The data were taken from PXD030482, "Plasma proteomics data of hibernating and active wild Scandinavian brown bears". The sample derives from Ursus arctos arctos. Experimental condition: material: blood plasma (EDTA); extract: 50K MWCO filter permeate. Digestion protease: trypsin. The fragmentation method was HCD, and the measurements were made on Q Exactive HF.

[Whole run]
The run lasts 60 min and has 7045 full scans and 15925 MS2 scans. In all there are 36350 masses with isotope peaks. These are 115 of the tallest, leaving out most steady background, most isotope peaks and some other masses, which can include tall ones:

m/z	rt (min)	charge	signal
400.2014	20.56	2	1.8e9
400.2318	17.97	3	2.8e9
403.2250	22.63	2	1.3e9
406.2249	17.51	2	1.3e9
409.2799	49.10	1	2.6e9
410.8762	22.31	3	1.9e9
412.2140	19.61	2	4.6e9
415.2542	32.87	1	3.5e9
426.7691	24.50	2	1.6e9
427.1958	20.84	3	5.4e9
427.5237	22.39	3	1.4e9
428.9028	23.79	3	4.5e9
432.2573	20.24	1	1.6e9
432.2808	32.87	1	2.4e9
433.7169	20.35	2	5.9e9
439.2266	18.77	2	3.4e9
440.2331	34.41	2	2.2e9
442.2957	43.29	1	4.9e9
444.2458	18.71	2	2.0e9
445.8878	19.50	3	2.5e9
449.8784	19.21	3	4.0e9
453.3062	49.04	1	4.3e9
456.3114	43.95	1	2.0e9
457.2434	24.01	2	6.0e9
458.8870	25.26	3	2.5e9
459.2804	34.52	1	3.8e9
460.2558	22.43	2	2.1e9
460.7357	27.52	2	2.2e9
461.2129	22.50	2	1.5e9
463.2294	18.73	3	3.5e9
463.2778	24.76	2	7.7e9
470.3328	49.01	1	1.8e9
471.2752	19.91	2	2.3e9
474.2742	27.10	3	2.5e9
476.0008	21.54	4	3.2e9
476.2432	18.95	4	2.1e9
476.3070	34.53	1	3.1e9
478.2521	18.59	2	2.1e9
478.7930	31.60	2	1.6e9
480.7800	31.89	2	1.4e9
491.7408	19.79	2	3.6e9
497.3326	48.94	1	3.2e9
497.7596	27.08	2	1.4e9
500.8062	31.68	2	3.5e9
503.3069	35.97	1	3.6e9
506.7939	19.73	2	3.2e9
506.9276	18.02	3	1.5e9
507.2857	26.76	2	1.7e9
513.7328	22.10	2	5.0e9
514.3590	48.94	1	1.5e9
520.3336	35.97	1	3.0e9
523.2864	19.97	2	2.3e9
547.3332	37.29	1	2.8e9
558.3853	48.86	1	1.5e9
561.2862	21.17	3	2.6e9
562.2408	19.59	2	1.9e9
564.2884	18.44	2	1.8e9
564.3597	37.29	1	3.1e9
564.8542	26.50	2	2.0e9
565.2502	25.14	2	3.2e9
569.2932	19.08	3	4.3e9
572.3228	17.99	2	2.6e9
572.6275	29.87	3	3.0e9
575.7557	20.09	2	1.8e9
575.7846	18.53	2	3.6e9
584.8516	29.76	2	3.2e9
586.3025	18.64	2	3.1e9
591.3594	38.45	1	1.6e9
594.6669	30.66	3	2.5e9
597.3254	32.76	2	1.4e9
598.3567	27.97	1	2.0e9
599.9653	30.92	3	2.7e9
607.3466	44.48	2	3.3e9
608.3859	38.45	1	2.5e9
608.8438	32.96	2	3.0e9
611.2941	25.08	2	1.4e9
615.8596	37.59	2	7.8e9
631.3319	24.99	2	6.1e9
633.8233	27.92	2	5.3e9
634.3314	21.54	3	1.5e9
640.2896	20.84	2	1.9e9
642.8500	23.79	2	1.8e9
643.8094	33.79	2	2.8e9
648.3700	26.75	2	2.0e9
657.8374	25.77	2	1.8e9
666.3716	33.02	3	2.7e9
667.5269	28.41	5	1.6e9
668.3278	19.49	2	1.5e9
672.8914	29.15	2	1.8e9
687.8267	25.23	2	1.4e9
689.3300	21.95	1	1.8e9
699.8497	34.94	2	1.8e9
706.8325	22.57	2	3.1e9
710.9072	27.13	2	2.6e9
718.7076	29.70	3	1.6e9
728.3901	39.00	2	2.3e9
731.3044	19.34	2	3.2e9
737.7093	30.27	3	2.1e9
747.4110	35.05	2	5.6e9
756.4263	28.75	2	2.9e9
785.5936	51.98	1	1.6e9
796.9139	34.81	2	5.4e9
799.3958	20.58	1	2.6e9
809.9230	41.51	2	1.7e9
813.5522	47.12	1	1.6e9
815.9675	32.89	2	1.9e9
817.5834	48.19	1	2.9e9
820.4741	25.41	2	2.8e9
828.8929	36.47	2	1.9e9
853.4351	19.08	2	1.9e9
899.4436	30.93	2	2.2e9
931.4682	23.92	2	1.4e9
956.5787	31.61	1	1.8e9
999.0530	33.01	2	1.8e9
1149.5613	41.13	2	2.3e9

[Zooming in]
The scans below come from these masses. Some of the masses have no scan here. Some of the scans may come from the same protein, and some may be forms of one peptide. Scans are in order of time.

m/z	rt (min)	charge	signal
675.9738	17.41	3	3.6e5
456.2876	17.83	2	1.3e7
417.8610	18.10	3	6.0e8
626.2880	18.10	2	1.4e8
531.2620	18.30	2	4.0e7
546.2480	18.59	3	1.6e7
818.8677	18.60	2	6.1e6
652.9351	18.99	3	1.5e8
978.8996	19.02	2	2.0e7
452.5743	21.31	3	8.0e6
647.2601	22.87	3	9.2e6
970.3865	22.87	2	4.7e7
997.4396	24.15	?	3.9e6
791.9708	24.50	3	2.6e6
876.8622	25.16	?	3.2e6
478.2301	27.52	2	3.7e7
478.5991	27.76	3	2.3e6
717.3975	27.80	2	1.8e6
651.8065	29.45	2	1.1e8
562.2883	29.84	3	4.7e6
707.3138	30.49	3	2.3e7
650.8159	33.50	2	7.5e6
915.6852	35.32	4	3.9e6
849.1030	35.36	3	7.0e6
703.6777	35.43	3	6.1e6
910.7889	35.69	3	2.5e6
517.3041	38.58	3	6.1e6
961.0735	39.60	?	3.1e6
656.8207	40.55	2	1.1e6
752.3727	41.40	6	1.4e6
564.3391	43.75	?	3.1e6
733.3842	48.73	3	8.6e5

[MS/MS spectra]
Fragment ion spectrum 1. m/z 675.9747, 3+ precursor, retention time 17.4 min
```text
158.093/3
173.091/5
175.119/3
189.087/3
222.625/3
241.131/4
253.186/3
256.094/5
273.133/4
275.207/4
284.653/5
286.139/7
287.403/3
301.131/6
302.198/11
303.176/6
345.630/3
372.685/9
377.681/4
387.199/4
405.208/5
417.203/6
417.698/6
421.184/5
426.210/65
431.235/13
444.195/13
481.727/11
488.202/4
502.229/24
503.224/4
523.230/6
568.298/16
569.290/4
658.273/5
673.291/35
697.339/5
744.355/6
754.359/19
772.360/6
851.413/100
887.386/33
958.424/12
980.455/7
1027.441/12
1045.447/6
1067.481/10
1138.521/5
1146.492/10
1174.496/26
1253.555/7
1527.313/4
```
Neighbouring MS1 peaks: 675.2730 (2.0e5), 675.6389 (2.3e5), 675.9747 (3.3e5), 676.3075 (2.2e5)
Annotated peaks: 175.119 y1 +R, 303.176 y3 +GA, 431.235 y4 +Q, 568.298 y5 +H, 284.653 y5 2+, 697.339 y6 +E, 754.359 y7 +G, 377.681 y7 2+, 851.413 y8 +P, 426.210 y8 2+, 980.455 y9 +E, 1067.481 y10 +S, 1138.521 y11 +A, 1253.555 y12 +D, 387.199 b3 +TRE, 502.229 b4 +N[Deamidated], 673.291 b6 +GN, 772.360 b7 +V, 887.386 b8 +D, 444.195 b8 2+, 958.424 b9 +A, 1045.447 b10 +S, 523.230 b10 2+, 1174.496 b11 +E, 158.093 y1-NH3, 417.203 y8-H2O 2+, 417.698 y8-NH3 2+, 481.727 y9-H2O 2+, 241.131 b2-NH3, 1027.441 b10-H2O, 286.139 internal-VDA, 421.184 internal-PGEH
Leading candidate: TREN[Deamidated]GNVDASEPGEHQGAR via the M+1 peak 85%
Protein: SPARC (SPARCL1, A0A452SMM0, Ursus americanus)

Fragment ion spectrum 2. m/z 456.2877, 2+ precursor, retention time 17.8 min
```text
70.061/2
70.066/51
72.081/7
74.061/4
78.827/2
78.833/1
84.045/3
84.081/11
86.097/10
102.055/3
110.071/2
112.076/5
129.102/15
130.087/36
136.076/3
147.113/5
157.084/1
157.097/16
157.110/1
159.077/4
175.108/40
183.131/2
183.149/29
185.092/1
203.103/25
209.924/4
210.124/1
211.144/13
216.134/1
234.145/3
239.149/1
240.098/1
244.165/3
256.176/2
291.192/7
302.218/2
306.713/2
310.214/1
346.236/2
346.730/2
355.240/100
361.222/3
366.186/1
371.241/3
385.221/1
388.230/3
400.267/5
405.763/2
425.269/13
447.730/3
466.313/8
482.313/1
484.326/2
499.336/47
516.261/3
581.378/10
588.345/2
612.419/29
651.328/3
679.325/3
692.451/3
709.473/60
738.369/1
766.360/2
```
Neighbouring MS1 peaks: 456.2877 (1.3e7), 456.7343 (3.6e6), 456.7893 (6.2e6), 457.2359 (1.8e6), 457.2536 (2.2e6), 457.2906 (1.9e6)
Annotated peaks: 147.113 y1 +K, 244.165 y2 +P, 400.267 y3 +R, 499.336 y4 +V, 612.419 y5 +L, 306.713 y5 2+, 709.473 y6 +P, 355.240 y6 2+, 405.763 y7 2+ +T, 203.103 b2 +TT, 129.102 y1-H2O, 130.087 y1-NH3, 482.313 y4-NH3, 692.451 y6-NH3, 346.730 y6-NH3 2+, 185.092 b2-H2O, 74.061 a1, 175.108 a2, 183.149 internal-PL-CO, 211.144 internal-PL, 256.176 internal-VR, 310.214 internal-PLV, 466.313 internal-PLVR, 70.066 immonium P, 72.081 immonium V, 84.081 immonium K-NH3, 86.097 immonium L/I
Leading candidate: TTPLVRPK 99%
Protein: Chemokine interleukin-8-like domain-containing protein (A0A452QBK6, Ursus americanus)
Probable second peptide in the scan: IRDMYSK, charge 2, m/z 456.73; its peaks: 234.145 y2, 385.221 b3, 516.261 b4, 679.325 b5, 766.360 b6

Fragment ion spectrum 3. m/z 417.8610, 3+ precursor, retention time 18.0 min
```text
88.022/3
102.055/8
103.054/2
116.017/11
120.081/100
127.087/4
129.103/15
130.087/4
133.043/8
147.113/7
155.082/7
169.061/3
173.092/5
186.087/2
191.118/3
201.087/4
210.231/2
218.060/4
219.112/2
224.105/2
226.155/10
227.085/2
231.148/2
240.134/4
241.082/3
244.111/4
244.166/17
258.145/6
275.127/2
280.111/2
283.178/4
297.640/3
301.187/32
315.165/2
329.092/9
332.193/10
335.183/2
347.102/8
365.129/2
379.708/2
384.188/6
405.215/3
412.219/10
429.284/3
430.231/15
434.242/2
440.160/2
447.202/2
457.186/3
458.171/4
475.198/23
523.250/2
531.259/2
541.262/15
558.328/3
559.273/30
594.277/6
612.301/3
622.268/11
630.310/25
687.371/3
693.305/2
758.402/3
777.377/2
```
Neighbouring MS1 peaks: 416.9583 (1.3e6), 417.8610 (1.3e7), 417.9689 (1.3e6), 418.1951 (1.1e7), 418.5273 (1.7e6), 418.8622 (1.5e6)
Annotated peaks: 147.113 y1 +K, 244.166 y2 +P, 301.187 y3 +G, 430.231 y4 +E, 559.273 y5 +E, 630.310 y6 +A, 777.377 y7 +F, 258.145 b2 +KE, 315.165 b3 +G, 475.198 b4 +C[Carbamidomethyl], 622.268 b5 +F, 693.305 b6 +A, 129.103 y1-H2O, 130.087 y1-NH3, 226.155 y2-H2O, 283.178 y3-H2O, 412.219 y4-H2O, 541.262 y5-H2O, 612.301 y6-H2O, 240.134 b2-H2O, 457.186 b4-H2O, 458.171 b4-NH3, 447.202 a4, 127.087 internal-GP-CO, 155.082 internal-GP, 173.092 internal-AE-CO, 191.118 internal-FA-CO, 201.087 internal-AE, 218.060 internal-GC[Carbamidomethyl], 219.112 internal-FA, 329.092 internal-EGC[Carbamidomethyl]-H2O, 347.102 internal-EGC[Carbamidomethyl], 365.129 internal-GC[Carbamidomethyl]F, 102.055 immonium E, 120.081 immonium F, 133.043 immonium C(cam)
Leading candidate: KEGC[Carbamidomethyl]FAEEGPK 99%
Protein: Albumin (ALB, A0A384C9B0, Ursus maritimus)

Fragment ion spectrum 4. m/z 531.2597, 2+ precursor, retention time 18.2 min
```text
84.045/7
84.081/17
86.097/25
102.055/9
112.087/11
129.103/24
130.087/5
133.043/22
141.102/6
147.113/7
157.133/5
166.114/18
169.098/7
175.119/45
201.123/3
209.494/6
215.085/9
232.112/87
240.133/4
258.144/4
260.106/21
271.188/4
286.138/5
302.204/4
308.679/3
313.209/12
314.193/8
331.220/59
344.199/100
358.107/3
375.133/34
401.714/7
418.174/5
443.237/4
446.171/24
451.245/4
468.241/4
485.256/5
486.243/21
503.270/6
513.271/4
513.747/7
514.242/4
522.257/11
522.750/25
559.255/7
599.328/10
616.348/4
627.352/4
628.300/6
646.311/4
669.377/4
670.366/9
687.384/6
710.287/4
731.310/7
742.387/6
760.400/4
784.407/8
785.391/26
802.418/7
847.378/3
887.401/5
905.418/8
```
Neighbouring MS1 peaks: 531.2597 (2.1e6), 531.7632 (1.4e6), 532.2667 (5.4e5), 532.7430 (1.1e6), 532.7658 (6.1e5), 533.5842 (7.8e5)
Annotated peaks: 175.119 y1 +R, 331.220 y2 +R, 503.270 y4 +GD, 616.348 y5 +L, 308.679 y5 2+, 687.384 y6 +A, 344.199 y6 2+, 802.418 y7 +D, 401.714 y7 2+, 451.245 y8 2+ +V, 260.106 b2 +C[Carbamidomethyl]V, 375.133 b3 +D, 446.171 b4 +A, 559.255 b5 +L, 731.310 b7 +GD, 887.401 b8 +R, 313.209 y2-H2O, 314.193 y2-NH3, 485.256 y4-H2O, 486.243 y4-NH3, 599.328 y5-NH3, 669.377 y6-H2O, 670.366 y6-NH3, 784.407 y7-H2O, 785.391 y7-NH3, 133.043 a1, 232.112 a2, 418.174 a4, 522.257 parent-H2O 2+, 522.750 parent-NH3 2+, 286.138 internal-VDA, 86.097 immonium L/I, 112.087 immonium R-NH3
Leading candidate: C[Carbamidomethyl]VDALGDRR 90%
Protein: Complement component C9 (C9, A0A384C7Q7, Ursus maritimus)

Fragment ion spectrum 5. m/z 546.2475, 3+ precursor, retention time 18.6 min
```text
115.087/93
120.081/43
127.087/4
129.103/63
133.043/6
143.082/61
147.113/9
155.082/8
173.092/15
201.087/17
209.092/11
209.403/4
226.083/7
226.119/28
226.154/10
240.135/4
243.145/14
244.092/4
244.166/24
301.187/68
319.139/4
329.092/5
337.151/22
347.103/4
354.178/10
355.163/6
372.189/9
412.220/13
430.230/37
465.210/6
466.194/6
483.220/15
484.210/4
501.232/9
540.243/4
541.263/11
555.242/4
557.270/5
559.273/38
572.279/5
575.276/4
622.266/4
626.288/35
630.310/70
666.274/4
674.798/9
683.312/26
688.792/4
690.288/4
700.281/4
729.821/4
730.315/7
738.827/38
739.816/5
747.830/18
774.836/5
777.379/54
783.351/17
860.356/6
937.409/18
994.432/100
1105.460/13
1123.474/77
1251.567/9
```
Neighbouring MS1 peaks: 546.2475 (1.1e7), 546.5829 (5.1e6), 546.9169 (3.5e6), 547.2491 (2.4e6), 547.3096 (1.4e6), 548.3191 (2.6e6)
Relative to scan 3, this peptide measures about 385.16 Da heavier. Recurring here: that scan's y1, y2, y3, y4, y5, y6 and y7. Shifted by that mass: scan 3's b4 to 860.356 (b8 here).
Annotated peaks: 147.113 y1 +K, 244.166 y2 +P, 301.187 y3 +G, 430.230 y4 +E, 559.273 y5 +E, 630.310 y6 +A, 777.379 y7 +F, 937.409 y8 +C[Carbamidomethyl], 994.432 y9 +G, 1123.474 y10 +E, 1251.567 y11 +K, 626.288 y11 2+, 683.312 y12 2+ +N, 747.830 y13 2+ +E, 783.351 y14 2+ +A, 143.082 b2 +AA, 860.356 b8, 129.103 y1-H2O, 226.154 y2-H2O, 412.220 y4-H2O, 541.263 y5-H2O, 1105.460 y10-H2O, 674.798 y12-NH3 2+, 738.827 y13-H2O 2+, 774.836 y14-NH3 2+, 115.087 a2, 540.243 parent-H2O 3+, 127.087 internal-GP-CO, 155.082 internal-GP, 173.092 internal-AE-CO, 201.087 internal-AE, 226.083 internal-EN-H2O, 243.145 internal-NK, 244.092 internal-EN, 329.092 internal-EGC[Carbamidomethyl]-H2O, 347.103 internal-EGC[Carbamidomethyl], 354.178 internal-ENK-H2O, 372.189 internal-ENK, 501.232 internal-ENKE, 120.081 immonium F, 133.043 immonium C(cam)
Leading candidate: AAENKEGC[Carbamidomethyl]FAEEGPK 99%
Protein: Albumin (ALB, A0A384C9B0, Ursus maritimus)

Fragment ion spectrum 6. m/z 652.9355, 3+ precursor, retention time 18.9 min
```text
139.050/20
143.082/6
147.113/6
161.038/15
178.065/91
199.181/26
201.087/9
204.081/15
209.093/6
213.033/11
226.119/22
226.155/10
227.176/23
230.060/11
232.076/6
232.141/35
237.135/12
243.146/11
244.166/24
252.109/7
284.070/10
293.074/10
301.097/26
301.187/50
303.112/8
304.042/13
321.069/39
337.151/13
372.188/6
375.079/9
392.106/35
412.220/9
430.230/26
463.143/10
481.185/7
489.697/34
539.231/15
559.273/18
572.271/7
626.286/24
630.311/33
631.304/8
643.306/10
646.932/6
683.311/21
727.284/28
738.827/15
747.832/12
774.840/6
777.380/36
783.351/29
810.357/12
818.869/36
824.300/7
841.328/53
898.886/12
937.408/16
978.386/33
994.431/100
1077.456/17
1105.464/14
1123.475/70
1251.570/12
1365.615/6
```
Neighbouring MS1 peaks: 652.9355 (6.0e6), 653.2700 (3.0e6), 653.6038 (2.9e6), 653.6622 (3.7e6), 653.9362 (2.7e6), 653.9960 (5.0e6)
Against scan 5, this peptide measures about 320.06 Da heavier. The peaks in common include scan 5's y8, y9, y10, y11, y11 2+, y12 2+, y13 2+ and y14 2+. Shifted by that mass: scan 5's b2 to 463.143 (b4 here).
Annotated peaks: 147.113 y1 +K, 244.166 y2 +P, 301.187 y3 +G, 430.230 y4 +E, 559.273 y5 +E, 630.311 y6 +A, 777.380 y7 +F, 937.408 y8 +C[Carbamidomethyl], 994.431 y9 +G, 1123.475 y10 +E, 1251.570 y11 +K, 626.286 y11 2+, 1365.615 y12 +N, 683.311 y12 2+, 747.832 y13 2+ +E, 783.351 y14 2+ +A, 818.869 y15 2+ +A, 898.886 y16 2+ +C[Carbamidomethyl], 321.069 b2 +C[Carbamidomethyl]C[Carbamidomethyl], 392.106 b3 +A, 463.143 b4 +A, 226.155 y2-H2O, 412.220 y4-H2O, 1105.464 y10-H2O, 738.827 y13-H2O 2+, 774.840 y14-NH3 2+, 810.357 y15-NH3 2+, 293.074 a2, 646.932 parent-H2O 3+, 143.082 internal-AA, 201.087 internal-AE, 204.081 internal-C[Carbamidomethyl]A-CO, 232.076 internal-C[Carbamidomethyl]A, 243.146 internal-NK, 303.112 internal-C[Carbamidomethyl]AA, 372.188 internal-ENK
Leading candidate: C[Carbamidomethyl]C[Carbamidomethyl]AAENKEGC[Carbamidomethyl]FAEEGPK 99%
Protein: Albumin (ALB, A0A384C9B0, Ursus maritimus)

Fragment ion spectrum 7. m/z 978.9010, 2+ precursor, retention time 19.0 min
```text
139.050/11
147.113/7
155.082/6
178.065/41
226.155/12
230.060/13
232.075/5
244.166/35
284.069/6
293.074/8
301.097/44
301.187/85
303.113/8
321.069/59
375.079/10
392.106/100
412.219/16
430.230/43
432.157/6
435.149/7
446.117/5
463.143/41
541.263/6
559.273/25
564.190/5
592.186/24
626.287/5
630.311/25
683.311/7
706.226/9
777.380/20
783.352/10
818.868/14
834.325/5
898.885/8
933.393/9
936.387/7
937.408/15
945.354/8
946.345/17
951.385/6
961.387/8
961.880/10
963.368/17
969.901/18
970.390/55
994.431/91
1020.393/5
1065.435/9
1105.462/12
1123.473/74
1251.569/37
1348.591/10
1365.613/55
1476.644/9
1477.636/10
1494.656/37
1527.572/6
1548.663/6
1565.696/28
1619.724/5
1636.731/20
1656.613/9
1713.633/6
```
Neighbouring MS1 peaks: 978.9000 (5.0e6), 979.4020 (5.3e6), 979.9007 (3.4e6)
Same neutral mass as scan 6, at another charge and at about the same time. The peaks in common include scan 6's y10, y11, y11 2+, y12, y12 2+, y14 2+, y15 2+ and y16 2+.
Annotated peaks: 147.113 y1 +K, 244.166 y2 +P, 301.187 y3 +G, 430.230 y4 +E, 559.273 y5 +E, 630.311 y6 +A, 777.380 y7 +F, 937.408 y8 +C[Carbamidomethyl], 994.431 y9 +G, 1123.473 y10 +E, 1251.569 y11 +K, 626.287 y11 2+, 1365.613 y12 +N, 683.311 y12 2+, 1494.656 y13 +E, 1565.696 y14 +A, 783.352 y14 2+, 1636.731 y15 +A, 818.868 y15 2+, 898.885 y16 2+ +C[Carbamidomethyl], 321.069 b2 +C[Carbamidomethyl]C[Carbamidomethyl], 392.106 b3 +A, 463.143 b4 +A, 592.186 b5 +E, 706.226 b6 +N, 834.325 b7 +K, 963.368 b8 +E, 1020.393 b9 +G, 1527.572 b13, 1656.613 b14 +E, 1713.633 b15 +G, 226.155 y2-H2O, 412.219 y4-H2O, 541.263 y5-H2O, 1105.462 y10-H2O, 1348.591 y12-NH3, 1476.644 y13-H2O, 1477.636 y13-NH3, 1548.663 y14-NH3, 945.354 b8-H2O, 946.345 b8-NH3, 293.074 a2, 435.149 a4, 564.190 a5, 969.901 parent-H2O 2+, 970.390 parent-NH3 2+, 155.082 internal-GP, 232.075 internal-C[Carbamidomethyl]A, 303.113 internal-C[Carbamidomethyl]AA, 432.157 internal-C[Carbamidomethyl]AAE
Leading candidate: C[Carbamidomethyl]C[Carbamidomethyl]AAENKEGC[Carbamidomethyl]FAEEGPK 99%
Protein: Albumin (ALB, A0A384C9B0, Ursus maritimus)

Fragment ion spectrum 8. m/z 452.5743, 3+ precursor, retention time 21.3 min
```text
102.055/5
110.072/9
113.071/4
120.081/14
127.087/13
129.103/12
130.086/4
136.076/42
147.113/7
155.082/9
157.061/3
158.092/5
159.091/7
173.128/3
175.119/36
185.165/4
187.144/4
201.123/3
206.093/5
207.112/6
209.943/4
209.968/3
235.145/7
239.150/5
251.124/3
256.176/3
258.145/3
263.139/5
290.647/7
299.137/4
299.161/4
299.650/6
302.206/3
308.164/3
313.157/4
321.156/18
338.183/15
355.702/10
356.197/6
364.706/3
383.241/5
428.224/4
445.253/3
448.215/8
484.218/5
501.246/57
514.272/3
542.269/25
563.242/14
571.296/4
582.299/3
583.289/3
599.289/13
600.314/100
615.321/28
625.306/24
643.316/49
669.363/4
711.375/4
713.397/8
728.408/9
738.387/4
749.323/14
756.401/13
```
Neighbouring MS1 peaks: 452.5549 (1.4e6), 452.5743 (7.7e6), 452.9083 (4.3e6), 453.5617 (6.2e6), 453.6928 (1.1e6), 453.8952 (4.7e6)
Annotated peaks: 175.119 y1 +R, 338.183 y2 +Y, 501.246 y3 +Y, 251.124 y3 2+, 600.314 y4 +V, 713.397 y5 +L, 256.176 b2 +VR, 428.224 b4 +DG, 542.269 b5 +N, 643.316 b6 +T, 756.401 b7 +L, 158.092 y1-NH3, 321.156 y2-NH3, 484.218 y3-NH3, 583.289 y4-NH3, 239.150 b2-NH3, 120.081 b2-NH3 2+, 625.306 b6-H2O, 313.157 b6-H2O 2+, 738.387 b7-H2O, 582.299 b10-H2O 2+, 514.272 a5, 615.321 a6, 728.408 a7, 235.145 internal-VY-CO, 263.139 internal-VY, 136.076 immonium Y
Leading candidate: VRDGNTLVYYR 99%
Protein: Complement component C9 (C9, A0A384C7Q7, Ursus maritimus)

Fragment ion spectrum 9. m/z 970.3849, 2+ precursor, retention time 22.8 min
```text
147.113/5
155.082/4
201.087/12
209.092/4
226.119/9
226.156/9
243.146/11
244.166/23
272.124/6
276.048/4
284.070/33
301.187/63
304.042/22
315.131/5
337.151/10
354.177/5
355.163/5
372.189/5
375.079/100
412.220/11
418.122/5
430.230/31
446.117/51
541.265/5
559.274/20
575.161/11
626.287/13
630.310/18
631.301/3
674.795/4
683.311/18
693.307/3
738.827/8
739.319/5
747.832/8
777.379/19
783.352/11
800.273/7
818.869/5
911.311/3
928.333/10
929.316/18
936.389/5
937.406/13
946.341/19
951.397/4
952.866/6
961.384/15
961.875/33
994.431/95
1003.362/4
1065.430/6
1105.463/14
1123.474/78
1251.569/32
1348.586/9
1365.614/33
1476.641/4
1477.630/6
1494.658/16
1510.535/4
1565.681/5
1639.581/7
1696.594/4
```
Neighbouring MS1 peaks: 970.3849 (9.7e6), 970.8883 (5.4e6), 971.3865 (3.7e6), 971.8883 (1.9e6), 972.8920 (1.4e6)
Against scan 6, this peptide measures about 17.03 Da lighter. Shared peaks include scan 6's y10, y11, y11 2+, y12, y12 2+, y13 2+, y14 2+ and y15 2+. Moved by the same mass: that scan's b2 to 304.042, b3 to 375.079, b4 to 446.117.
Annotated peaks: 147.113 y1 +K, 244.166 y2 +P, 301.187 y3 +G, 430.230 y4 +E, 559.274 y5 +E, 630.310 y6 +A, 777.379 y7 +F, 937.406 y8 +C[Carbamidomethyl], 994.431 y9 +G, 1123.474 y10 +E, 1251.569 y11 +K, 626.287 y11 2+, 1365.614 y12 +N, 683.311 y12 2+, 1494.658 y13 +E, 747.832 y13 2+, 1565.681 y14 +A, 783.352 y14 2+, 818.869 y15 2+ +A, 304.042 b2 +C[Pyro-carbamidomethyl]C[Carbamidomethyl], 375.079 b3 +A, 446.117 b4 +A, 575.161 b5 +E, 946.341 b8 +NKE, 1003.362 b9 +G, 1510.535 b13, 1639.581 b14 +E, 1696.594 b15 +G, 226.156 y2-H2O, 412.220 y4-H2O, 541.265 y5-H2O, 1105.463 y10-H2O, 1348.586 y12-NH3, 674.795 y12-NH3 2+, 1476.641 y13-H2O, 1477.630 y13-NH3, 738.827 y13-H2O 2+, 739.319 y13-NH3 2+, 800.273 b7-NH3, 928.333 b8-H2O, 929.316 b8-NH3, 276.048 a2, 418.122 a4, 961.384 parent-H2O 2+, 961.875 parent-NH3 2+, 155.082 internal-GP, 201.087 internal-AE, 243.146 internal-NK, 272.124 internal-AAE, 315.131 internal-AEN, 354.177 internal-ENK-H2O, 372.189 internal-ENK
Leading candidate: C[Pyro-carbamidomethyl]C[Carbamidomethyl]AAENKEGC[Carbamidomethyl]FAEEGPK 90%
Protein: Albumin (ALB, A0A384C9B0, Ursus maritimus)

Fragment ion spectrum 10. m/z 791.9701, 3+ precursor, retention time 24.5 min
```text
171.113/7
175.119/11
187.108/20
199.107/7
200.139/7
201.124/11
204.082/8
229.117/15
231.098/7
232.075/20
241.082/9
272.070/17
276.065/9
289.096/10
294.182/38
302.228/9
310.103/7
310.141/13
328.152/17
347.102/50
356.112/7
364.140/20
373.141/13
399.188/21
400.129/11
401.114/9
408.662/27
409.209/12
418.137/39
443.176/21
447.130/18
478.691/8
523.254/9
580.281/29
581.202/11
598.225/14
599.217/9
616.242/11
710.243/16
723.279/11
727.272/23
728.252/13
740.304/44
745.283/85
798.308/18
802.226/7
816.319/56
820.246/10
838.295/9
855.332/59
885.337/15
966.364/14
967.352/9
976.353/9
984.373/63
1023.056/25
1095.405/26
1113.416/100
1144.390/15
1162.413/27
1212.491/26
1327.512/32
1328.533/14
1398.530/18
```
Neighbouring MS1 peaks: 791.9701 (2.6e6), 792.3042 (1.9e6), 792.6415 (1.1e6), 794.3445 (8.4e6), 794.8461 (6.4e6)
Annotated peaks: 294.182 y2 +FK, 409.209 y3 +D, 523.254 y4 +N, 740.304 y6 +C[Carbamidomethyl]G, 855.332 y7 +D, 984.373 y8 +E, 1113.416 y9 +E, 1212.491 y10 +V, 1327.512 y11 +D, 289.096 b2 +QC[Carbamidomethyl], 418.137 b3 +E, 616.242 b5 +PT, 745.283 b6 +E, 816.319 b7 +A, 976.353 b8 +C[Carbamidomethyl], 1162.413 b10 +AD, 723.279 y6-NH3, 966.364 y8-H2O, 967.352 y8-NH3, 1095.405 y9-H2O, 272.070 b2-NH3, 400.129 b3-H2O, 401.114 b3-NH3, 598.225 b5-H2O, 599.217 b5-NH3, 727.272 b6-H2O, 728.252 b6-NH3, 798.308 b7-H2O, 171.113 internal-PT-CO, 199.107 internal-PT, 201.124 internal-VE-CO, 204.082 internal-AC[Carbamidomethyl]-CO, 229.117 internal-VE, 231.098 internal-TE, 232.075 internal-AC[Carbamidomethyl], 276.065 internal-DC[Carbamidomethyl], 310.141 internal-EPT-H2O, 328.152 internal-EPT, 347.102 internal-C[Carbamidomethyl]AD, 399.188 internal-PTEA, 447.130 internal-DC[Carbamidomethyl]GN
Leading candidate: QC[Carbamidomethyl]EPTEAC[Carbamidomethyl]ADVEEDC[Carbamidomethyl]GNDFK 99%
Protein: Complement component C9 (C9, A0A384C7Q7, Ursus maritimus)

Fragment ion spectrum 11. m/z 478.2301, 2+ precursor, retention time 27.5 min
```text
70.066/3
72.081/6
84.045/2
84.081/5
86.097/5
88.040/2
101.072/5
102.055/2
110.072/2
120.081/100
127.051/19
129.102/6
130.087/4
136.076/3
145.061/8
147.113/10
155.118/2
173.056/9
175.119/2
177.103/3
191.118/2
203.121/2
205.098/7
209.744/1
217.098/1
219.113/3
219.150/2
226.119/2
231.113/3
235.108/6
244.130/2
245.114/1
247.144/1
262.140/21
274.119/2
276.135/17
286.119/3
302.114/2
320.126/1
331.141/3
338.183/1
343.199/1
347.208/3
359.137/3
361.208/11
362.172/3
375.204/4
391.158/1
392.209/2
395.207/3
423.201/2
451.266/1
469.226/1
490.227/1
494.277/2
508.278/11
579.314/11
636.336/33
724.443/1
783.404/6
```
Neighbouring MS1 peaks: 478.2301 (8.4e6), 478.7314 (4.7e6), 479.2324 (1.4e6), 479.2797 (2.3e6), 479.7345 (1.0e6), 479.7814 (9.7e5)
Annotated peaks: 147.113 y1 +K, 262.140 y2 +D, 361.208 y3 +V, 508.278 y4 +F, 579.314 y5 +A, 636.336 y6 +G, 783.404 y7 +F, 392.209 y7 2+, 173.056 b2 +GD, 320.126 b3 +F, 129.102 y1-H2O, 130.087 y1-NH3, 244.130 y2-H2O, 245.114 y2-NH3, 343.199 y3-H2O, 302.114 b3-H2O, 359.137 b4-H2O, 145.061 a2, 469.226 parent-H2O 2+, 177.103 internal-FG-CO, 191.118 internal-AF-CO, 205.098 internal-FG, 219.113 internal-AF, 219.150 internal-FV-CO, 247.144 internal-FV, 276.135 internal-FGA, 362.172 internal-FVD, 375.204 internal-GAFV, 423.201 internal-FGAF, 72.081 immonium V, 84.081 immonium K-NH3, 88.040 immonium D, 120.081 immonium F
Leading candidate: GDFGAFVDK 99%
Protein: Albumin (ALB, A0A384C9B0, Ursus maritimus)

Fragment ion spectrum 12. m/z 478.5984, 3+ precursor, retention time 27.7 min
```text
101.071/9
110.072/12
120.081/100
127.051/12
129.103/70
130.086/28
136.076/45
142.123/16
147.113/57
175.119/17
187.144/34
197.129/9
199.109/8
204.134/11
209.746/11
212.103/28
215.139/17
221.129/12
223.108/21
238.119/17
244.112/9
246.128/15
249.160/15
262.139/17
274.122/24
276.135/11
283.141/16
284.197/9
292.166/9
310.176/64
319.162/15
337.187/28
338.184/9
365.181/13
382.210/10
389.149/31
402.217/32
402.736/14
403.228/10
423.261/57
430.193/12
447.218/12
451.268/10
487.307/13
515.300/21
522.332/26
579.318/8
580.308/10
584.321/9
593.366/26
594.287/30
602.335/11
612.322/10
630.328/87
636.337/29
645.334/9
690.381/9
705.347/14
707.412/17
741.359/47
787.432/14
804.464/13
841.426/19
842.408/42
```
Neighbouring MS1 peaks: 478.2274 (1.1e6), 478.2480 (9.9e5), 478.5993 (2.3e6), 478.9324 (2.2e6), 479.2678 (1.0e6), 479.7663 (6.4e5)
Annotated peaks: 147.113 y1 +K, 310.176 y2 +Y, 423.261 y3 +L, 522.332 y4 +V, 593.366 y5 +A, 707.412 y6 +N, 804.464 y7 +P, 402.736 y7 2+, 402.217 b3 +KIC[Carbamidomethyl], 515.300 b4 +L, 630.328 b5 +D, 841.426 b7 +PN, 129.103 y1-H2O, 130.086 y1-NH3, 292.166 y2-H2O, 690.381 y6-NH3, 787.432 y7-NH3, 612.322 b5-H2O, 487.307 a4, 602.335 a5, 283.141 internal-PNA, 284.197 internal-AVL, 382.210 internal-PNAV, 389.149 internal-C[Carbamidomethyl]LD, 136.076 immonium Y
Leading candidate: KIC[Carbamidomethyl]LDPNAVLYK 99%
Protein: Chemokine interleukin-8-like domain-containing protein (A0A452QBK6, Ursus americanus)

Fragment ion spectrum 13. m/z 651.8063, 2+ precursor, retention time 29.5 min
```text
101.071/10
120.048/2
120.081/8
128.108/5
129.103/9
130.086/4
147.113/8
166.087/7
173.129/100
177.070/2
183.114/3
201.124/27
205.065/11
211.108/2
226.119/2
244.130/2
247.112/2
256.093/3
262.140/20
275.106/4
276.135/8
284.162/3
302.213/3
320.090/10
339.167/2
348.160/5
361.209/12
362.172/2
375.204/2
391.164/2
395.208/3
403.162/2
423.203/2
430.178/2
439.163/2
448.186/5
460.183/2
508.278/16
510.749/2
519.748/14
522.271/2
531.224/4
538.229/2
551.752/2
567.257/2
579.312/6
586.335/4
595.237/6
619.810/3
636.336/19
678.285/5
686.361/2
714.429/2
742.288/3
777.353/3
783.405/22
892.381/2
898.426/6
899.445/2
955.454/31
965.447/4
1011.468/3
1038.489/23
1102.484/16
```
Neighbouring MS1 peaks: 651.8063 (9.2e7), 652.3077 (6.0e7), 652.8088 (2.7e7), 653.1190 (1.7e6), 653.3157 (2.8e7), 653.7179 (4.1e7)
Compared with scan 11, this peptide measures about 347.15 Da heavier. Shared peaks include scan 11's y1, y2, y3, y4, y5, y6 and y7.
Annotated peaks: 147.113 y1 +K, 262.140 y2 +D, 361.209 y3 +V, 508.278 y4 +F, 579.312 y5 +A, 636.336 y6 +G, 783.405 y7 +F, 898.426 y8 +D, 955.454 y9 +G, 1102.484 y10 +M[Oxidation], 551.752 y10 2+, 201.124 b2 +TV, 348.160 b3 +M[Oxidation], 129.103 y1-H2O, 130.086 y1-NH3, 244.130 y2-H2O, 1038.489 y10-CH4SO, 519.748 y10-CH4SO 2+, 183.114 b2-H2O, 284.162 b3-CH4SO, 173.129 a2, 619.810 parent-CH4SO 2+, 177.070 internal-M[Oxidation]G-CO, 205.065 internal-M[Oxidation]G, 247.112 internal-VM[Oxidation], 276.135 internal-FGA, 320.090 internal-M[Oxidation]GD, 362.172 internal-FVD, 375.204 internal-GAFV, 391.164 internal-DFGA, 423.203 internal-FGAF, 120.081 immonium F
Leading candidate: TVM[Oxidation]GDFGAFVDK 99%
Protein: Albumin (ALB, A0A384C9B0, Ursus maritimus)

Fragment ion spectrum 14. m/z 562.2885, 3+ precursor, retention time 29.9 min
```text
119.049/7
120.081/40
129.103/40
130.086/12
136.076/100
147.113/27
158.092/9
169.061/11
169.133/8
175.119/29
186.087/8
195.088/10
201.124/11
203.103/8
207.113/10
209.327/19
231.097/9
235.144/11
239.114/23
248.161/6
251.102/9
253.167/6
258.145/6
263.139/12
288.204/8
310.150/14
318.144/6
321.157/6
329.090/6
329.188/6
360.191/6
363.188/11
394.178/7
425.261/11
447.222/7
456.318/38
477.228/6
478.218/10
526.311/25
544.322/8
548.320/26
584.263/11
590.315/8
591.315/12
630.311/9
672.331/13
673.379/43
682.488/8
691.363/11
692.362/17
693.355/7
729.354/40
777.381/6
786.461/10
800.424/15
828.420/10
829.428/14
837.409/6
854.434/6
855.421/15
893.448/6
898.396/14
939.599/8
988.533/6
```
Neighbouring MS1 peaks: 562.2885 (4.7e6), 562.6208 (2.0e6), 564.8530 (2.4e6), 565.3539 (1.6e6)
Annotated peaks: nothing assigned
Leading candidate: not identified

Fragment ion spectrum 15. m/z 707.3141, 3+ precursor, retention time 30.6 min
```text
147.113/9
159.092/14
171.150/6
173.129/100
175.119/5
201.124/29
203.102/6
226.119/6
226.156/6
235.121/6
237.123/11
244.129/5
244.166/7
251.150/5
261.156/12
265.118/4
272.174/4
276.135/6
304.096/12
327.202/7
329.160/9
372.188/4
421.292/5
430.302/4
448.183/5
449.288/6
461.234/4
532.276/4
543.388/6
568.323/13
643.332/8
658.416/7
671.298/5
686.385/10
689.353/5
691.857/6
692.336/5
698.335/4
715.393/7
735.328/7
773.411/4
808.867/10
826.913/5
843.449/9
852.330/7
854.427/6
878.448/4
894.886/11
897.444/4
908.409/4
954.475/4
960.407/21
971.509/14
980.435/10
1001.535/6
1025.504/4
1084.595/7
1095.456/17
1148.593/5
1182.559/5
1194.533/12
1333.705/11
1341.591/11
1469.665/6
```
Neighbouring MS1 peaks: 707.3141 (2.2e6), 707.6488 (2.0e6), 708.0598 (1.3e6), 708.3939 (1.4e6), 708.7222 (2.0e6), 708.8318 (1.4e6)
Relative to scan 13, the neutral mass is about 817.32 Da heavier. Shared peaks include that scan's b2 and y1. Moved by the same mass, divided by the ion's charge: that scan's y10 2+ to 960.407 (y17 2+ here).
Annotated peaks: 147.113 y1 +K, 261.156 y2 +N, 461.234 y4 +AE, 532.276 y5 +A, 852.330 y7 +C[Carbamidomethyl]C[Carbamidomethyl], 980.435 y8 +K, 1095.456 y9 +D, 1194.533 y10 +V, 1341.591 y11 +F, 671.298 y11 2+, 1469.665 y13 +GA, 735.328 y13 2+, 808.867 y14 2+ +F, 894.886 y16 2+ +GD, 960.407 y17 2+ +M, 201.124 b2 +TV, 244.129 y2-NH3, 372.188 y3-H2O, 908.409 b9-H2O, 173.129 a2, 276.135 internal-FGA, 304.096 internal-MGD
Leading candidate: TVMGDFGAFVDKC[Carbamidomethyl]C[Carbamidomethyl]AAENK 99%
Protein: Albumin (ALB, A0A384C9B0, Ursus maritimus)

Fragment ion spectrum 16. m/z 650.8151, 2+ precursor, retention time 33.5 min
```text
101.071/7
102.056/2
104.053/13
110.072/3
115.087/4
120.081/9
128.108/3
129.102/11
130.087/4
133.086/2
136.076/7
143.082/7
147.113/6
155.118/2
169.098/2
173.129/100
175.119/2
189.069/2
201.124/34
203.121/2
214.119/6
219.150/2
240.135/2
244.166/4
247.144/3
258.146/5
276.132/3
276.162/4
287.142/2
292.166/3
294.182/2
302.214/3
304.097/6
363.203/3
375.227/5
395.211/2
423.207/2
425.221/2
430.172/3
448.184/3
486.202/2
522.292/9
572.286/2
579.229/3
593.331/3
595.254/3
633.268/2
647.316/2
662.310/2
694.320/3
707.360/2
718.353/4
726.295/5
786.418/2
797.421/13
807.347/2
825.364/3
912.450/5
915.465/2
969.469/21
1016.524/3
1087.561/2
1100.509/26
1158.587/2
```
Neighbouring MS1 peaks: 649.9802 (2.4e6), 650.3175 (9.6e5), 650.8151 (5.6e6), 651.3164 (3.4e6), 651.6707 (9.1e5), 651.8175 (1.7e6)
Annotated peaks: nothing assigned
Leading candidate: not identified

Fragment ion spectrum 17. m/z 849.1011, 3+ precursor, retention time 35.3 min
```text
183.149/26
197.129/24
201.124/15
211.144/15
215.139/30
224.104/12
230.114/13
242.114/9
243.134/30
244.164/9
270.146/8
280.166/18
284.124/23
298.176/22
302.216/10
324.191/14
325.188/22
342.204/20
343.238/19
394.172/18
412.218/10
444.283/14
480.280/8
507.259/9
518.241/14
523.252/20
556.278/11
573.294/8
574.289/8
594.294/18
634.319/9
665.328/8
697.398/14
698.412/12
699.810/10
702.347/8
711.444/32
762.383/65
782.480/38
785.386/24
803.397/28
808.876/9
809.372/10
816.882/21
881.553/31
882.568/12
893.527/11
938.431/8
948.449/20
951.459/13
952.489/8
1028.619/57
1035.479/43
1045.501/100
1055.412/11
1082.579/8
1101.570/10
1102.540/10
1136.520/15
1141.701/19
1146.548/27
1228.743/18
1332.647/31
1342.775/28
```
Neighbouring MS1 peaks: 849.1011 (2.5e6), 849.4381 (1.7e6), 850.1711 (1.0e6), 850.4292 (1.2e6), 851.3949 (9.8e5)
Annotated peaks: 394.172 y3 +SC[Carbamidomethyl]K, 507.259 y4 +I, 594.294 y5 +S, 665.328 y6 +A, 762.383 y7 +P, 948.449 y9 +GE, 1035.479 y10 +S, 518.241 y10 2+, 1136.520 y11 +T, 1332.647 y13 +PV, 1102.540 y21 2+, 243.134 b2 +EI, 342.204 b3 +V, 574.289 b5 +MT, 702.347 b6 +Q, 803.397 b7 +T, 324.191 b3-H2O, 556.278 b5-H2O, 785.386 b7-H2O, 215.139 a2, 280.166 internal-PLS-H2O, 284.124 internal-GEP, 298.176 internal-PLS
Leading candidate: EIVMTQTPLSLPVTSGEPASISC[Carbamidomethyl]K 75%

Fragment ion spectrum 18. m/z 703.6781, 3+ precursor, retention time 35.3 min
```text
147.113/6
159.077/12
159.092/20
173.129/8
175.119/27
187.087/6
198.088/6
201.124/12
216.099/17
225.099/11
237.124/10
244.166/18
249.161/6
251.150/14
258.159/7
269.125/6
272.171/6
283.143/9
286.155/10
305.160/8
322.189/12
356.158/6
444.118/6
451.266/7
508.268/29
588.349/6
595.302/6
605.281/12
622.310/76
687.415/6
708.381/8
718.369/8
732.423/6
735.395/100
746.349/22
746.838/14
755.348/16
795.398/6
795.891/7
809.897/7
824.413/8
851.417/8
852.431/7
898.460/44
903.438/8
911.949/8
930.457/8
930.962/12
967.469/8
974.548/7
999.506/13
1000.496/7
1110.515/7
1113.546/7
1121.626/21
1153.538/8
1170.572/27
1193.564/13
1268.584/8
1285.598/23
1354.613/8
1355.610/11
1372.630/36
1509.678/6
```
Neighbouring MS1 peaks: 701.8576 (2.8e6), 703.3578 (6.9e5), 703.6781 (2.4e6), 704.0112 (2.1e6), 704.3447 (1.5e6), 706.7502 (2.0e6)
Annotated peaks: 175.119 y1 +R, 322.189 y2 +F, 508.268 y3 +W, 595.302 y4 +S, 708.381 y5 +L, 1000.496 y7 +T[Formyl]Y, 1285.598 y10 +NGN, 1372.630 y11 +S, 1509.678 y12 +H, 755.348 y12 2+, 911.949 y15 2+ +SLL, 159.077 b2 +AS, 305.160 y2-NH3, 1153.538 y9-H2O, 1354.613 y11-H2O, 1355.610 y11-NH3, 746.349 y12-H2O 2+, 746.838 y12-NH3 2+, 903.438 y15-NH3 2+, 967.469 y16-NH3 2+, 269.125 b3-H2O, 356.158 b4-H2O, 451.266 internal-SLLH, 159.092 immonium W
Leading candidate: ASQSLLHSNGNT[Formyl]YLSWFR 80%
Protein: Ig-like domain-containing protein (A0A452TSE4, Ursus maritimus), if the peptide is right

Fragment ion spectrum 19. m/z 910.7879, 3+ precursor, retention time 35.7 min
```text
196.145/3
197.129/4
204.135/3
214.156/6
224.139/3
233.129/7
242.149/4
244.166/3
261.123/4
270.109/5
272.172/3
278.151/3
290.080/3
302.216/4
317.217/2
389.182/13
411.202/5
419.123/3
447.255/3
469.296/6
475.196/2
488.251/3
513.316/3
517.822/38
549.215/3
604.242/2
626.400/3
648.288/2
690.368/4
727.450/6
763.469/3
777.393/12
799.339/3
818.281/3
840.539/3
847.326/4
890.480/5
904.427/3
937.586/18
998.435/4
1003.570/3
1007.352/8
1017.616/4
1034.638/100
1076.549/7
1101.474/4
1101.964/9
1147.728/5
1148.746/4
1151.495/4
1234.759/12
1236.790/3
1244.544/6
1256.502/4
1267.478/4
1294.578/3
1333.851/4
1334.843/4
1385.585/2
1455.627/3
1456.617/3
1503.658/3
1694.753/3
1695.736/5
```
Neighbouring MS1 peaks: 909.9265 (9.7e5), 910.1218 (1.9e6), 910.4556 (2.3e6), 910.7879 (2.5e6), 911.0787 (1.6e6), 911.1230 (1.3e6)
Annotated peaks: 272.172 y2 +PR, 513.316 y4 +QL, 626.400 y5 +I, 727.450 y6 +T, 840.539 y7 +L, 937.586 y8 +P, 469.296 y8 2+, 1034.638 y9 +P, 517.822 y9 2+, 1147.728 y10 +L, 1234.759 y11 +S, 475.196 b4, 604.242 b5 +E, 847.326 b8 +GGE, 1007.352 b9 +C[Carbamidomethyl], 1267.478 b11 +PY, 1017.616 y9-NH3, 214.156 internal-IQ-CO, 233.129 internal-PY-CO, 242.149 internal-IQ, 261.123 internal-PY, 290.080 internal-C[Carbamidomethyl]E, 389.182 internal-PYQ, 419.123 internal-C[Carbamidomethyl]EE, 488.251 internal-PYQV, 549.215 internal-C[Carbamidomethyl]PYQ
Leading candidate: GKC[Carbamidomethyl]EEGGEC[Carbamidomethyl]PYQVSLPPLTIQLPR via the M+2 peak 98%
Protein: Fibroleukin (FGL2, A0A452QEZ8, Ursus americanus)

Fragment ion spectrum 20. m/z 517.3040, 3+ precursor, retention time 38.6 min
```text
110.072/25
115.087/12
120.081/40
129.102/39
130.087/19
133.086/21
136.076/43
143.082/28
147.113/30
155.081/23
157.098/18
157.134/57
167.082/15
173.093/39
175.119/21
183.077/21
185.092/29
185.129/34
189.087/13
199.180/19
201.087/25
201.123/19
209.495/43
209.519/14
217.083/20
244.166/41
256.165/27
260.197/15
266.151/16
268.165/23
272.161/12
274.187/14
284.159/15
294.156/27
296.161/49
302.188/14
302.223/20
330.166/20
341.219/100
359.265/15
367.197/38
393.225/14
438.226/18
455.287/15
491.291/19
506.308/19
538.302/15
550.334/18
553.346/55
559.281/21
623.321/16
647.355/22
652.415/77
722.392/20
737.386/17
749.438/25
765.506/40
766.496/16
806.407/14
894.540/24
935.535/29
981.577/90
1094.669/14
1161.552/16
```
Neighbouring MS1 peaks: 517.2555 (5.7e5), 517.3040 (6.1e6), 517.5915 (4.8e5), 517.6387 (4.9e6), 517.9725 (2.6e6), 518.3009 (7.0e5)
Annotated peaks: 147.113 y1 +K, 260.197 y2 +I, 359.265 y3 +V, 553.346 y5 +GH, 652.415 y6 +V, 765.506 y7 +I, 894.540 y8 +E, 981.577 y9 +S, 491.291 y9 2+, 201.087 b2 +EA, 129.102 y1-H2O, 130.087 y1-NH3, 183.077 b2-H2O, 296.161 b3-H2O, 367.197 b4-H2O, 173.093 a2, 256.165 internal-ALA, 272.161 internal-AIS, 294.156 internal-VGH, 330.166 internal-ISE, 393.225 internal-VGHV, 110.072 immonium H
Leading candidate: EALAAISEIVGHVIK 99%
Protein: Carboxypeptidase B2 (CPB2, A0A452RPA4, Ursus americanus)

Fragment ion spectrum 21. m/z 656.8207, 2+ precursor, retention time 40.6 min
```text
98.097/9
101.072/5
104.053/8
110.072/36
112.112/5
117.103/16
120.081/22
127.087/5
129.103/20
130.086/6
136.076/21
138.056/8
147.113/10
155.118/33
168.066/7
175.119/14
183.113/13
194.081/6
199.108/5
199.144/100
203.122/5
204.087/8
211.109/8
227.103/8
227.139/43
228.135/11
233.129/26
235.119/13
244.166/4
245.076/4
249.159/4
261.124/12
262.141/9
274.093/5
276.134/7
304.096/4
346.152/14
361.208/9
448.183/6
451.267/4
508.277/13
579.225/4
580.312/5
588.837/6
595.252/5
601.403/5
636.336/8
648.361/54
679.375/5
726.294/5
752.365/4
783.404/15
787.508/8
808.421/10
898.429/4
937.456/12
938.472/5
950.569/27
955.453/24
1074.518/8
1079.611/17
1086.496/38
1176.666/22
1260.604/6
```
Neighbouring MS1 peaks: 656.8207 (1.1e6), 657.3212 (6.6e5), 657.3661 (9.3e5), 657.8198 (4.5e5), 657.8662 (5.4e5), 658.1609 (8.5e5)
Relative to scan 13, this peptide measures about 10.03 Da heavier. Shared peaks include that scan's y1, y2, y3, y4, y6, y7, y8 and y9.
Annotated peaks: 147.113 y1 +K, 262.141 y2 +D, 361.208 y3 +V, 508.277 y4 +F, 636.336 y6 +GA, 783.404 y7 +F, 898.429 y8 +D, 955.453 y9 +G, 1086.496 y10 +M, 227.139 b2 +[Delta:H(2)C(2)]-TV, 129.103 y1-H2O, 130.086 y1-NH3, 199.144 a2, 276.134 internal-FGA, 304.096 internal-MGD, 104.053 immonium M, 120.081 immonium F
Leading candidate: [Delta:H(2)C(2)]-TVMGDFGAFVDK 65%
Protein: Albumin (ALB, A0A384C9B0, Ursus maritimus), if the peptide is right

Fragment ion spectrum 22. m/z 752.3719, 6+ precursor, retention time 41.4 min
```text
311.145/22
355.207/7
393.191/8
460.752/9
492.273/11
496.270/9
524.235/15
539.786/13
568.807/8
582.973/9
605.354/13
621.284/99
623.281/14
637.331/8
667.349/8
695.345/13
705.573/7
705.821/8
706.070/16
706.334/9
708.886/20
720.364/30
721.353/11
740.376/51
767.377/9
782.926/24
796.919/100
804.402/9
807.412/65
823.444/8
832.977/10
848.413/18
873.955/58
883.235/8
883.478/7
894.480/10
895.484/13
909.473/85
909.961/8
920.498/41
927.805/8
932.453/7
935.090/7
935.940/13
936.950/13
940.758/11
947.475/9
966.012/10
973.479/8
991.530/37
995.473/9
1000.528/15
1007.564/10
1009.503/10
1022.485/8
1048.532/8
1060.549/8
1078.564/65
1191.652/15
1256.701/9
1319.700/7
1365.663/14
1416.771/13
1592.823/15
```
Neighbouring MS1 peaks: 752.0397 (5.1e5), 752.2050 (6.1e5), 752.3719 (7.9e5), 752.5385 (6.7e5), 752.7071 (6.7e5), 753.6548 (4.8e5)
Annotated peaks: nothing assigned
Leading candidate: unknown
Some peaks fit a peptide that may have been co-isolated: KVADALTTAAGHLDDLPGALSALSDLHAHK, charge 4, m/z 752.90; its peaks: 355.207 y3, 605.354 y5, 807.412 y7, 920.498 y8, 991.530 y9, 1078.564 y10, 1191.652 y11, 1319.700 y13, 1592.823 b16

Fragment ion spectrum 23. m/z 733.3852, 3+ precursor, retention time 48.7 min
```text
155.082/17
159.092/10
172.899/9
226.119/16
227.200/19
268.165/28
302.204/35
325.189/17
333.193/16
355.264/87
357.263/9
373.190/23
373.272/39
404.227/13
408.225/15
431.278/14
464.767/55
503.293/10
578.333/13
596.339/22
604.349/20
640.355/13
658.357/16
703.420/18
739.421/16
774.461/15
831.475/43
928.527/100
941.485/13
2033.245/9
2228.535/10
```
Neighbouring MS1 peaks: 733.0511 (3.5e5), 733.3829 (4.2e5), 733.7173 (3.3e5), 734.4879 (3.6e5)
Annotated peaks: nothing assigned
Leading candidate: no reliable match

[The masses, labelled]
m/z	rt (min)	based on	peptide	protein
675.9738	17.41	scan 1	TREN[Deamidated]GNVDASEPGEHQGAR via the M+1 peak	SPARCL1
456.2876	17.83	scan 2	TTPLVRPK	Chemokine interleukin-8-like domain-containing protein (A0A452QBK6)
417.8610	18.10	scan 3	KEGC[Carbamidomethyl]FAEEGPK	ALB
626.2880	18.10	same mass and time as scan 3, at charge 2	KEGC[Carbamidomethyl]FAEEGPK	ALB
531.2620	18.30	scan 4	C[Carbamidomethyl]VDALGDRR	Complement component C9 (A0A384C7Q7)
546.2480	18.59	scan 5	AAENKEGC[Carbamidomethyl]FAEEGPK	ALB
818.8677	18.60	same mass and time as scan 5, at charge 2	AAENKEGC[Carbamidomethyl]FAEEGPK	ALB
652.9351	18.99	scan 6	C[Carbamidomethyl]C[Carbamidomethyl]AAENKEGC[Carbamidomethyl]FAEEGPK	ALB
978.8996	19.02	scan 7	C[Carbamidomethyl]C[Carbamidomethyl]AAENKEGC[Carbamidomethyl]FAEEGPK	ALB
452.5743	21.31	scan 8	VRDGNTLVYYR	Complement component C9 (A0A384C7Q7)
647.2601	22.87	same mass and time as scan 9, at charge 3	C[Pyro-carbamidomethyl]C[Carbamidomethyl]AAENKEGC[Carbamidomethyl]FAEEGPK	ALB
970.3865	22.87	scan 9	C[Pyro-carbamidomethyl]C[Carbamidomethyl]AAENKEGC[Carbamidomethyl]FAEEGPK	ALB
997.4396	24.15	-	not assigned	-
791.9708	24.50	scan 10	QC[Carbamidomethyl]EPTEAC[Carbamidomethyl]ADVEEDC[Carbamidomethyl]GNDFK	Complement component C9 (A0A384C7Q7)
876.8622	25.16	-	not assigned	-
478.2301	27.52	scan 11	GDFGAFVDK	ALB
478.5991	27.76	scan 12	KIC[Carbamidomethyl]LDPNAVLYK	Chemokine interleukin-8-like domain-containing protein (A0A452QBK6)
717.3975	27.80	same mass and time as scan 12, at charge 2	KIC[Carbamidomethyl]LDPNAVLYK	Chemokine interleukin-8-like domain-containing protein (A0A452QBK6)
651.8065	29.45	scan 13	TVM[Oxidation]GDFGAFVDK	ALB
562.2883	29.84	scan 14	not assigned	-
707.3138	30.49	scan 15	TVMGDFGAFVDKC[Carbamidomethyl]C[Carbamidomethyl]AAENK	ALB
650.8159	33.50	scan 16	not assigned	-
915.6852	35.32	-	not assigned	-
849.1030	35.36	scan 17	EIVMTQTPLSLPVTSGEPASISC[Carbamidomethyl]K (uncertain)	-
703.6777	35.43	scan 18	ASQSLLHSNGNT[Formyl]YLSWFR (uncertain)	Ig-like domain-containing protein (A0A452TSE4), if the peptide is right
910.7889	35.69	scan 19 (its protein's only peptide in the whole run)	GKC[Carbamidomethyl]EEGGEC[Carbamidomethyl]PYQVSLPPLTIQLPR via the M+2 peak	FGL2 (rests on one peptide)
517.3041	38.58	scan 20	EALAAISEIVGHVIK	CPB2
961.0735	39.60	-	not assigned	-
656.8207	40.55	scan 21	[Delta:H(2)C(2)]-TVMGDFGAFVDK (uncertain)	ALB, if the peptide is right
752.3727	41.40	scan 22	not assigned	-
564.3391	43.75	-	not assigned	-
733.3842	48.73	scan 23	not assigned	-

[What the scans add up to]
- Scans 2 and 12: 2 peptides of Chemokine interleukin-8-like domain-containing protein (A0A452QBK6, Ursus americanus). These scans cover residues 41-48 and 104-115 of its 124 residues.
- Scans 3, 5, 6, 7, 9, 11, 13 and 15: 6 peptides of Albumin (ALB, A0A384C9B0, Ursus maritimus). These scans cover residues 570-598 of its 608 residues. Scan 21 may belong here too.
- Scans 4, 8 and 10: 3 peptides of Complement component C9 (C9, A0A384C7Q7, Ursus maritimus). These scans cover residues 78-106 and 184-194 of its 570 residues.